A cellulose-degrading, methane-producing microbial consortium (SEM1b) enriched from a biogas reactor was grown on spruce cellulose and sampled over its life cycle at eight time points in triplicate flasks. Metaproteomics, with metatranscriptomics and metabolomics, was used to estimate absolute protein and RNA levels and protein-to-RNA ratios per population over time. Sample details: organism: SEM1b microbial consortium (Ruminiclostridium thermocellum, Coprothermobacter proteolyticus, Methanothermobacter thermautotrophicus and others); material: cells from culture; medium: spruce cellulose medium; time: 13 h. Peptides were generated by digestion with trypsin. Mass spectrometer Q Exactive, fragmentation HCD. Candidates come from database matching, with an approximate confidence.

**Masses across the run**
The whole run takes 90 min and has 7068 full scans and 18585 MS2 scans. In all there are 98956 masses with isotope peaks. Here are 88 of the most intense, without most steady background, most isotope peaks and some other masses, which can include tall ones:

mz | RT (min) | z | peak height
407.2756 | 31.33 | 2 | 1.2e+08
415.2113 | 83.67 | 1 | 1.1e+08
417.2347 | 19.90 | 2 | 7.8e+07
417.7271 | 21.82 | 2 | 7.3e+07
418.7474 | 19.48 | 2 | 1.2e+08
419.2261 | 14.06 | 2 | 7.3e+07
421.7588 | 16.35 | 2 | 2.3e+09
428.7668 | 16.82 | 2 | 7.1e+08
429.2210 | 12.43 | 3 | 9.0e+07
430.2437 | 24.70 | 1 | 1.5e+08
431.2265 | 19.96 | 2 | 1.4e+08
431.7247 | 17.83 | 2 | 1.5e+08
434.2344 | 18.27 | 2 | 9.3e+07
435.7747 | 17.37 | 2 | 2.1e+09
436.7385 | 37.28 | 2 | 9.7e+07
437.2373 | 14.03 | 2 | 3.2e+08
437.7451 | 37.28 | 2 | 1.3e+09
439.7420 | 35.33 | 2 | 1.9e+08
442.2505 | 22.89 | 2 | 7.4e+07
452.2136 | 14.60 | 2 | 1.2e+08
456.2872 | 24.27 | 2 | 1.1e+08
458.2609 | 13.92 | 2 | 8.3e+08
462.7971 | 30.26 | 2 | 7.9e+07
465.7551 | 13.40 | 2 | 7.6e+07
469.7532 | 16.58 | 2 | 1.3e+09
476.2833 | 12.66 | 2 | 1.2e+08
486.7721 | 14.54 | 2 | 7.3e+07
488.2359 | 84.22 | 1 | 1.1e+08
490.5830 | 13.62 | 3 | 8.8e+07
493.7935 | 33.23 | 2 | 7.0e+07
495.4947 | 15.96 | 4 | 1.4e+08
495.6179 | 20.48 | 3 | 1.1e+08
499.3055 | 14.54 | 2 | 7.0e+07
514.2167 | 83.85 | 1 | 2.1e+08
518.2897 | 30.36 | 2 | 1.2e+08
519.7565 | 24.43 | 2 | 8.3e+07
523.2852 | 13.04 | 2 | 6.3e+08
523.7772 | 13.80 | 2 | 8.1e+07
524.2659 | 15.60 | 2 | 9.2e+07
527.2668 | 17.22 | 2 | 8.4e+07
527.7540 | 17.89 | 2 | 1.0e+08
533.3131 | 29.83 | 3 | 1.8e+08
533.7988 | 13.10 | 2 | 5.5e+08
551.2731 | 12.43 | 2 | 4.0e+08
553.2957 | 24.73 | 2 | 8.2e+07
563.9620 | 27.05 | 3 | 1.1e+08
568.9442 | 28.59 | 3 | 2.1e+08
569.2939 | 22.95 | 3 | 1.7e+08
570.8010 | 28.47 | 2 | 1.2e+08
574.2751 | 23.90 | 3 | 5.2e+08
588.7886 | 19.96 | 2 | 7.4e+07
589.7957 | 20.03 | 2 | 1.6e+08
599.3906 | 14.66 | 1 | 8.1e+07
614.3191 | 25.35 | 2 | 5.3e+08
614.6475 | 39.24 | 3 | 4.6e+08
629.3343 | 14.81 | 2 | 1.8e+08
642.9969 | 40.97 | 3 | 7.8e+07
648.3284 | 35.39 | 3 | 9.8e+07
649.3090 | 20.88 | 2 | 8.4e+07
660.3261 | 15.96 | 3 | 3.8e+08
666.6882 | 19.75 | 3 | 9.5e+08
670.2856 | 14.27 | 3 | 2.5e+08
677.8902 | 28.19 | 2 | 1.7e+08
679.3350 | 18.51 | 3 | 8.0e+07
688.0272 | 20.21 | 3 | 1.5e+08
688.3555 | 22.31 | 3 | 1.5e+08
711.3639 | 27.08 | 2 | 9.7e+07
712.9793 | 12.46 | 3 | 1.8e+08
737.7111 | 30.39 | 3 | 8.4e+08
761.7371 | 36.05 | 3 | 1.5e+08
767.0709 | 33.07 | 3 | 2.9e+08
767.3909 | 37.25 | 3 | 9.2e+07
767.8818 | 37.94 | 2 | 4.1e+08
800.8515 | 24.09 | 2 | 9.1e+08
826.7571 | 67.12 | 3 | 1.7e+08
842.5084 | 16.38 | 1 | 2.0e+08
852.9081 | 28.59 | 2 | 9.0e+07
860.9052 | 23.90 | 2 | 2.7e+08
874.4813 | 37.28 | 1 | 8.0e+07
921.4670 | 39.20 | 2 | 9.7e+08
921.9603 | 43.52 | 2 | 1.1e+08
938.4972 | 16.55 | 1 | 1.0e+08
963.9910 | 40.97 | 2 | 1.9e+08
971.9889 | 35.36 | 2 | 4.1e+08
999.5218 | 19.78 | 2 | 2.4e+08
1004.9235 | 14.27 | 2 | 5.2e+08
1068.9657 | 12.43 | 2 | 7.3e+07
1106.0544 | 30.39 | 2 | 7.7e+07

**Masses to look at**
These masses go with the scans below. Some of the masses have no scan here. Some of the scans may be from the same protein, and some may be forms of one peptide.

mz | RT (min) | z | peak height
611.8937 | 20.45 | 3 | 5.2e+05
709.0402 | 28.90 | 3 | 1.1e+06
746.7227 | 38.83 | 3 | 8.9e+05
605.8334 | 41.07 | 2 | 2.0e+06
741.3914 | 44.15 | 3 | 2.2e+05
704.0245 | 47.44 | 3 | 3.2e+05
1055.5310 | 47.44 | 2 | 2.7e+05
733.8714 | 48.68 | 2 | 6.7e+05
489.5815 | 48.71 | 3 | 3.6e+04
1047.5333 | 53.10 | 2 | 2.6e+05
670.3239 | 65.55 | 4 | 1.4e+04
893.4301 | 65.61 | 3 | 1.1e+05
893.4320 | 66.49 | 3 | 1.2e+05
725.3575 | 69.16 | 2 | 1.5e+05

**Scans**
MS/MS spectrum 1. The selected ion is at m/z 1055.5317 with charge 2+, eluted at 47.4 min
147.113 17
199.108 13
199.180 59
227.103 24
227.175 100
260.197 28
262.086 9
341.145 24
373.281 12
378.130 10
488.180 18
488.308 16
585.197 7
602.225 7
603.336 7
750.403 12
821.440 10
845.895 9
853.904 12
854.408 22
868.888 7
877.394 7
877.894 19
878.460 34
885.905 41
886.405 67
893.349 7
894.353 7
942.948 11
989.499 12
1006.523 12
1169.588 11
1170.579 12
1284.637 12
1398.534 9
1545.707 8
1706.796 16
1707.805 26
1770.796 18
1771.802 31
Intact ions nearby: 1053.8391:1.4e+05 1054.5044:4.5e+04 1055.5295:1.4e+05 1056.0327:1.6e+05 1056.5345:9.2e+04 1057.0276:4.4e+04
Plausible peptides:
  ILIPENM[Oxidation]NYQGAFDDILK | very strong
Fragment annotation: 147.113: y(1), 199.108: int(PE-CO), 199.180: a(2), 227.103: int(PE), 227.175: b(2), 260.197: y(2), 262.086: int(NM[Oxidation]), 341.145: int(PEN), 373.281: y(3), 378.130: int(FDD), 488.180: int(PENM[Oxidation]), 488.308: y(4), 602.225: int(PENM[Oxidation]N), 603.336: y(5), 750.403: y(6), 821.440: y(7), 853.904: y(15)-CH4SO^2, 854.408: y(15)-CH4SO^2+i, 877.394: y(15)-NH3^2, 878.460: y(8), 885.905: y(15)^2, 886.405: y(15)^2+i, 989.499: y(9)-NH3, 1006.523: y(9), 1169.588: y(10), 1706.796: y(15)-CH4SO, 1707.805: y(15)-CH4SO+i, 1770.796: y(15), 1771.802: y(15)+i

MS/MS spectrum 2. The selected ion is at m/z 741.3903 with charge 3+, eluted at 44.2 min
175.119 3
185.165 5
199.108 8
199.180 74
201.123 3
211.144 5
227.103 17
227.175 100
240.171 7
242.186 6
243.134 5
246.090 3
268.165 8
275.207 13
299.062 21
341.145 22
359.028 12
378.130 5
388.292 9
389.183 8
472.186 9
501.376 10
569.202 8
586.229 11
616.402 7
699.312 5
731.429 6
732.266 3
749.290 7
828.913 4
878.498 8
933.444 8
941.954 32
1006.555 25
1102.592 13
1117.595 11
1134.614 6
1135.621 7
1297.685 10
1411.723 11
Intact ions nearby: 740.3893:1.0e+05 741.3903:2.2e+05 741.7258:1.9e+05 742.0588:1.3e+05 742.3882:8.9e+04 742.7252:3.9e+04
Plausible peptides:
  ILIPENMNYQGAFDDILKK | very strong
Fragment annotation: 199.108: int(PE-CO), 199.180: a(2), 211.144: int(IP), 227.103: int(PE), 227.175: b(2), 242.186: int(LK), 246.090: int(NM), 275.207: y(2), 341.145: int(PEN), 378.130: int(FDD), 388.292: y(3), 472.186: int(PENM), 501.376: y(4), 586.229: int(PENMN), 616.402: y(5), 731.429: y(6), 749.290: int(PENMNY), 828.913: y(14)^2, 878.498: y(7), 933.444: y(16)-NH3^2, 941.954: y(16)^2, 1006.555: y(9), 1117.595: y(10)-NH3, 1134.614: y(10), 1135.621: y(10)+i, 1297.685: y(11), 1411.723: y(12)

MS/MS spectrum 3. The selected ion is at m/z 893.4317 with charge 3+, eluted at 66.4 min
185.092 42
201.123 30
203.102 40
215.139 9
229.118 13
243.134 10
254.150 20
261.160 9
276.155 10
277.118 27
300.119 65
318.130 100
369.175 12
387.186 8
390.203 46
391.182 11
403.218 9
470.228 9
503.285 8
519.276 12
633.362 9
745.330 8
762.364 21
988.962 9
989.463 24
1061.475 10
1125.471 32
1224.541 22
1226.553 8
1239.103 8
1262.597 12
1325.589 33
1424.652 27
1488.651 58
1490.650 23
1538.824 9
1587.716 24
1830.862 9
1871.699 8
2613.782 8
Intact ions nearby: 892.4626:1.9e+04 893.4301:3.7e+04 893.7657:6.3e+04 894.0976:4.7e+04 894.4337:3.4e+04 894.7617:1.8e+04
Plausible peptides:
  TTDLGTLFELVYTVTM[Oxidation]DNEKDEK | very strong
Fragment annotation: 185.092: b(2)-H2O, 201.123: int(TV), 203.102: b(2), 215.139: int(TL), 229.118: int(DL), 243.134: int(EL), 261.160: int(LF), 276.155: y(2), 277.118: int(FE), 300.119: b(3)-H2O, 318.130: b(3), 387.186: int(TDLG), 390.203: int(LFE), 391.182: y(3), 470.228: b(5)-H2O, 503.285: int(LFEL), 519.276: y(4), 745.330: y(6)-NH3, 762.364: y(6), 988.962: y(16)^2, 1061.475: y(9)-CH4SO, 1125.471: y(9), 1224.541: y(10), 1325.589: y(11), 1424.652: y(12)-CH4SO, 1488.651: y(12), 1587.716: y(13)

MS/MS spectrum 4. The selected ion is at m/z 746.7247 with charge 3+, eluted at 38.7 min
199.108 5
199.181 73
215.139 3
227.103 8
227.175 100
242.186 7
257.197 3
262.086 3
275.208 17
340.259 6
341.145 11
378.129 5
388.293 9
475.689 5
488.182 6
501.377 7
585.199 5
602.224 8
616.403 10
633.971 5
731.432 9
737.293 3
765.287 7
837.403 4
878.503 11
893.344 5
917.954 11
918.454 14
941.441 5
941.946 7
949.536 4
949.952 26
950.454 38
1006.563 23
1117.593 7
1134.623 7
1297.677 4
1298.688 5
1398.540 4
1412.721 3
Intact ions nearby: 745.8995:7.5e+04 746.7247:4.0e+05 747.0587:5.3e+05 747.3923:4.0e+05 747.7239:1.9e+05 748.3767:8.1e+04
Compared with scan 2, this peptide measures about 16.00 Da heavier. Recurring here: scan 2's y(3), y(4), y(5), y(6), y(7), y(9), y(10) and y(11). Shifted by that mass, divided by the ion's charge: that scan's y(16)^2 to 949.952.
Plausible peptides:
  ILIPENM[Oxidation]NYQGAFDDILKK | very strong
Fragment annotation: 199.108: int(PE-CO), 199.181: a(2), 227.103: int(PE), 227.175: b(2), 242.186: int(LK), 257.197: y(2)-H2O, 262.086: int(NM[Oxidation]), 275.208: y(2), 340.259: b(3), 341.145: int(PEN), 378.129: int(FDD), 388.293: y(3), 488.182: int(PENM[Oxidation]), 501.377: y(4), 602.224: int(PENM[Oxidation]N), 616.403: y(5), 731.432: y(6), 765.287: int(PENM[Oxidation]NY), 878.503: y(7), 917.954: y(16)-CH4SO^2, 918.454: y(16)-CH4SO^2+i, 941.441: y(16)-NH3^2, 941.946: y(16)-NH3^2+i, 949.536: y(8), 949.952: y(16)^2, 950.454: y(16)^2+i, 1006.563: y(9), 1117.593: y(10)-NH3, 1134.623: y(10), 1297.677: y(11), 1298.688: y(11)+i

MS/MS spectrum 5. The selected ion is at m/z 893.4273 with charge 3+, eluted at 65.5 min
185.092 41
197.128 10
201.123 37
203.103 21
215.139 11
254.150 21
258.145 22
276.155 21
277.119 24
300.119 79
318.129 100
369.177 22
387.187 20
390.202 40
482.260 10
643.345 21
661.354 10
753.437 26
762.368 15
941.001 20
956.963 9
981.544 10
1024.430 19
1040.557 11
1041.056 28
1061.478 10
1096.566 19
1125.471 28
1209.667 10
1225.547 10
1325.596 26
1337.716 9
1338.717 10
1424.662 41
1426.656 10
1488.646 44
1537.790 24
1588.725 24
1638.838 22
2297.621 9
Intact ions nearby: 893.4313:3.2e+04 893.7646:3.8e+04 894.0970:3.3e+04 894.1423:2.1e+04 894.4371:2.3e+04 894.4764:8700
Same precursor as scan 3. Recurring here: that scan's b(2), b(3), y(2), y(6), y(9), y(11) and y(12).
Plausible peptides:
  TTDLGTLFELVYTVTM[Oxidation]DNEKDEK | strong
Fragment annotation: 185.092: b(2)-H2O, 197.128: int(TL-H2O), 201.123: int(TV), 203.103: b(2), 215.139: int(TL), 258.145: y(2)-H2O, 276.155: y(2), 277.119: int(FE), 300.119: b(3)-H2O, 318.129: b(3), 387.187: int(TDLG), 390.202: int(LFE), 762.368: y(6), 1024.430: y(8), 1061.478: y(9)-CH4SO, 1125.471: y(9), 1325.596: y(11), 1424.662: y(12)-CH4SO, 1488.646: y(12)

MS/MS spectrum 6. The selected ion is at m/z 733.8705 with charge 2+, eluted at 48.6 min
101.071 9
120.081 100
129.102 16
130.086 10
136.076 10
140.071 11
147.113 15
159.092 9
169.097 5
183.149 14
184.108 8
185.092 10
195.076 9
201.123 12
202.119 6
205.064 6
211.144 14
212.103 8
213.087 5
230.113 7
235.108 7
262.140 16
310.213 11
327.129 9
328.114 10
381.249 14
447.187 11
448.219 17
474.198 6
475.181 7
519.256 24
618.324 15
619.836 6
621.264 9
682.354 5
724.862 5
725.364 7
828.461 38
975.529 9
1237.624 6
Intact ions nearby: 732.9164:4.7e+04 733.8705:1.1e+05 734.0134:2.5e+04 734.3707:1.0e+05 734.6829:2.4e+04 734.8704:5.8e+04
Plausible peptides:
  QTDFFPIVAWDK | very strong
Fragment annotation: 101.071: a(1), 120.081: imm. F, 129.102: y(1)-H2O, 130.086: y(1)-NH3, 147.113: y(1), 159.092: imm. W, 183.149: int(PI-CO), 202.119: a(2), 211.144: int(PI), 212.103: b(2)-H2O, 213.087: b(2)-NH3, 230.113: b(2), 262.140: y(2), 310.213: int(PIV), 327.129: b(3)-H2O, 328.114: b(3)-NH3, 381.249: int(PIVA), 448.219: y(3), 474.198: b(4)-H2O, 475.181: b(4)-NH3, 519.256: y(4), 618.324: y(5), 621.264: b(5)-H2O, 682.354: int(PIVAWD), 724.862: prec-H2O^2, 725.364: prec-H2O^2+i, 828.461: y(7), 975.529: y(8), 1237.624: y(10)

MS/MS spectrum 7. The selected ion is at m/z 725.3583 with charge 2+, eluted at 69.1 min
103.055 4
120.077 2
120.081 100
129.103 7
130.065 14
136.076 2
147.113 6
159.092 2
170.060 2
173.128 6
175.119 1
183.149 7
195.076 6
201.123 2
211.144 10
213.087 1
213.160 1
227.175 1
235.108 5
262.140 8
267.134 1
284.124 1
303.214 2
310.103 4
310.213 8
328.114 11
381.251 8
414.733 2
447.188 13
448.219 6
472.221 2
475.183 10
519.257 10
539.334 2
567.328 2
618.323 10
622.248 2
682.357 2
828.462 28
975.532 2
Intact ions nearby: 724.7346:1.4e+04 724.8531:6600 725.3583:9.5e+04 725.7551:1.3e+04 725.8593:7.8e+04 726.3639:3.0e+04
Compared with scan 6, the neutral mass is about 17.02 Da lighter. Recurring here: scan 6's y(1), y(2), y(3), y(4), y(5), y(7) and y(8). Moved by the same mass: scan 6's b(2) to 213.087.
Plausible peptides:
  [Gln->pyro-Glu]-QTDFFPIVAWDK | very strong
Fragment annotation: 120.081: imm. F, 129.103: y(1)-H2O, 147.113: y(1), 159.092: imm. W, 183.149: int(PI-CO), 195.076: b(2)-H2O, 211.144: int(PI), 213.087: b(2), 213.160: int(IV), 262.140: y(2), 310.103: b(3)-H2O, 310.213: int(PIV), 328.114: b(3), 381.251: int(PIVA), 414.733: y(7)^2, 447.188: a(4), 448.219: y(3), 472.221: int(VAWD), 475.183: b(4), 519.257: y(4), 567.328: int(PIVAW), 618.323: y(5), 622.248: b(5), 682.357: int(PIVAWD), 828.462: y(7), 975.532: y(8)

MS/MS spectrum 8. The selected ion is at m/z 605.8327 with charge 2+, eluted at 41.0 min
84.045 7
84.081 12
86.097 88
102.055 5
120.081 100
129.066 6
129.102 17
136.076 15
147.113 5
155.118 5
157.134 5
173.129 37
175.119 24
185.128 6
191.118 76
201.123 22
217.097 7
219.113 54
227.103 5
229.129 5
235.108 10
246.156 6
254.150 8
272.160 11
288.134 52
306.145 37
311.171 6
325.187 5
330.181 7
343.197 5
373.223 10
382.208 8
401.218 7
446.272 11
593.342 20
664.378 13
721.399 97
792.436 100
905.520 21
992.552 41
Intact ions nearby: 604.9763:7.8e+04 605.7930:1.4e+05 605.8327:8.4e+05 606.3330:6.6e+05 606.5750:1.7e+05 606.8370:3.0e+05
Plausible peptides:
  AFSLAGAFSIAR | very strong
Fragment annotation: 86.097: imm. L/I, 120.081: imm. F, 129.066: int(AG), 157.134: int(LA-CO), 173.129: int(SL-CO), 175.119: y(1), 185.128: int(LA), 191.118: a(2), 201.123: int(SL), 217.097: int(FS-H2O), 219.113: b(2), 229.129: y(2)-NH3, 235.108: int(FS), 246.156: y(2), 254.150: int(SLA-H2O), 272.160: int(SLA), 288.134: b(3)-H2O, 306.145: b(3), 401.218: b(4)-H2O, 446.272: y(4), 593.342: y(5), 664.378: y(6), 721.399: y(7), 792.436: y(8), 905.520: y(9), 992.552: y(10)

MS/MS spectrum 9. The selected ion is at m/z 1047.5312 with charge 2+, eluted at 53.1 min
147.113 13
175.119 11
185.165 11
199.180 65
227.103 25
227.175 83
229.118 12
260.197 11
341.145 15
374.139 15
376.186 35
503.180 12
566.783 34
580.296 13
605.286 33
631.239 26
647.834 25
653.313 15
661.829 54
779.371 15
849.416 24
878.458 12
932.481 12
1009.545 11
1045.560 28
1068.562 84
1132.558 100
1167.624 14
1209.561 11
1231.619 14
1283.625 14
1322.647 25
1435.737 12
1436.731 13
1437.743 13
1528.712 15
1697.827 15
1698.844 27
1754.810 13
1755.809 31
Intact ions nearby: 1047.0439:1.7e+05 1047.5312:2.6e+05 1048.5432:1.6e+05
Against scan 1, this peptide measures about 16.00 Da lighter. Recurring here: scan 1's b(2), y(1), y(2) and y(8). Shifted by that mass: scan 1's y(15) to 1754.810.
Plausible peptides:
  ILIPENMNYQGAFDDILK | strong
Fragment annotation: 147.113: y(1), 199.180: a(2), 227.175: b(2), 260.197: y(2), 341.145: int(PEN), 878.458: y(8), 1283.625: y(11), 1528.712: y(13), 1754.810: y(15)

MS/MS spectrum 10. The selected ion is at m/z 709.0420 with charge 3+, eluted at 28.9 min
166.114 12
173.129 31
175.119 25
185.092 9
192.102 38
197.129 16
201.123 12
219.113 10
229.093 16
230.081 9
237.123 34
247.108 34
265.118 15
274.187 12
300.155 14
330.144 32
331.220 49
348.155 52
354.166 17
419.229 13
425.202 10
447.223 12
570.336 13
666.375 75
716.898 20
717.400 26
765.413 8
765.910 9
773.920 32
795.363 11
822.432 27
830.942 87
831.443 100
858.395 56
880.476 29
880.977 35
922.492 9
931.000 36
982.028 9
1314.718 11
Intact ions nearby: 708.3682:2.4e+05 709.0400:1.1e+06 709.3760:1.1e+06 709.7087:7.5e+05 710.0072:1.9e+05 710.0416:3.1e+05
Plausible peptides:
  YTTVNNTPVASFTLAVDRR | strong
Fragment annotation: 166.114: y(2)^2, 173.129: int(TV-CO), 175.119: y(1), 197.129: int(PV), 201.123: int(TV), 229.093: int(NN), 237.123: a(2), 247.108: b(2)-H2O, 265.118: b(2), 331.220: y(2), 348.155: b(3)-H2O, 447.223: b(4)-H2O, 666.375: y(12)^2, 716.898: y(13)^2, 717.400: y(13)^2+i, 765.413: y(14)-NH3^2, 765.910: y(14)-NH3^2+i, 773.920: y(14)^2, 822.432: y(15)-NH3^2, 830.942: y(15)^2, 831.443: y(15)^2+i, 880.476: y(16)^2, 880.977: y(16)^2+i, 922.492: y(17)-NH3^2, 931.000: y(17)^2, 1314.718: y(12)-NH3

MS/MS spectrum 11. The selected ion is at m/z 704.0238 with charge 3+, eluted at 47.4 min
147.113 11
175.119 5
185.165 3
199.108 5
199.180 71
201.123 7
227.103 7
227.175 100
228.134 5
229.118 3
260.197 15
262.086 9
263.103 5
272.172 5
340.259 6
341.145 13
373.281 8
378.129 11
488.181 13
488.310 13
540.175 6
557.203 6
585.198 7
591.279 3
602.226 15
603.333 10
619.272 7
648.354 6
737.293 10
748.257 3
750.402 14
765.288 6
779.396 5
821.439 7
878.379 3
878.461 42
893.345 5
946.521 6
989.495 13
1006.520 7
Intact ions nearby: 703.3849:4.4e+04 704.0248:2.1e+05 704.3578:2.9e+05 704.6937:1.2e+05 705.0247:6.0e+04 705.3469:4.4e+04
Same neutral mass as scan 1, at another charge and at about the same time. The peaks in common include scan 1's y(2), y(3), y(4), y(5), y(6), y(7), y(8) and y(9).
Plausible peptides:
  ILIPENM[Oxidation]NYQGAFDDILK | very strong
Fragment annotation: 147.113: y(1), 199.108: int(PE-CO), 199.180: a(2), 201.123: int(DI-CO), 227.103: int(PE), 227.175: b(2), 229.118: int(DI), 260.197: y(2), 262.086: int(NM[Oxidation]), 263.103: int(FD), 340.259: b(3), 341.145: int(PEN), 373.281: y(3), 378.129: int(FDD), 488.181: int(PENM[Oxidation]), 488.310: y(4), 602.226: int(PENM[Oxidation]N), 603.333: y(5), 750.402: y(6), 765.288: int(PENM[Oxidation]NY), 821.439: y(7), 878.461: y(8), 989.495: y(9)-NH3, 1006.520: y(9)

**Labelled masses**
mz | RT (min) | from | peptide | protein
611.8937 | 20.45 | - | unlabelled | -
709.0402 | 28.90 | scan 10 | YTTVNNTPVASFTLAVDRR | Single-stranded DNA-binding protein (A3DHF9)
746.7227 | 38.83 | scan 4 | ILIPENM[Oxidation]NYQGAFDDILKK | DUF4956 domain-containing protein (A3DDD6)
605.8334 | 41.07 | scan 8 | AFSLAGAFSIAR | DUF4956 domain-containing protein (A3DDD6)
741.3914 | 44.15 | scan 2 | ILIPENMNYQGAFDDILKK | DUF4956 domain-containing protein (A3DDD6)
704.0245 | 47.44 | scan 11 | ILIPENM[Oxidation]NYQGAFDDILK | DUF4956 domain-containing protein (A3DDD6)
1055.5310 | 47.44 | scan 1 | ILIPENM[Oxidation]NYQGAFDDILK | DUF4956 domain-containing protein (A3DDD6)
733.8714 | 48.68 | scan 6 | QTDFFPIVAWDK | Single-stranded DNA-binding protein (A3DHF9)
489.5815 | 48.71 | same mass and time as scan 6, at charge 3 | QTDFFPIVAWDK | Single-stranded DNA-binding protein (A3DHF9)
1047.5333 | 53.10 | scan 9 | ILIPENMNYQGAFDDILK | DUF4956 domain-containing protein (A3DDD6)
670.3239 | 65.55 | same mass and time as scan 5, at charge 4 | TTDLGTLFELVYTVTM[Oxidation]DNEKDEK | DUF4956 domain-containing protein (A3DDD6)
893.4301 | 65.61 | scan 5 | TTDLGTLFELVYTVTM[Oxidation]DNEKDEK | DUF4956 domain-containing protein (A3DDD6)
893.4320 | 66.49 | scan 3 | TTDLGTLFELVYTVTM[Oxidation]DNEKDEK | DUF4956 domain-containing protein (A3DDD6)
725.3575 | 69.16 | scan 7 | [Gln->pyro-Glu]-QTDFFPIVAWDK | Single-stranded DNA-binding protein (A3DHF9)

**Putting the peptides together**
- Scans 1, 2, 3, 4, 5, 8, 9 and 11: 4 peptides of DUF4956 domain-containing protein (Cthe_0730, A3DDD6, Acetivibrio thermocellus). These scans cover residues 75-86, 149-167 and 179-201 of its 227 residues.
- Scans 6, 7 and 10: 2 peptides of Single-stranded DNA-binding protein (Cthe_2186, A3DHF9, Acetivibrio thermocellus). These scans cover residues 18-36 and 45-56 of its 138 residues.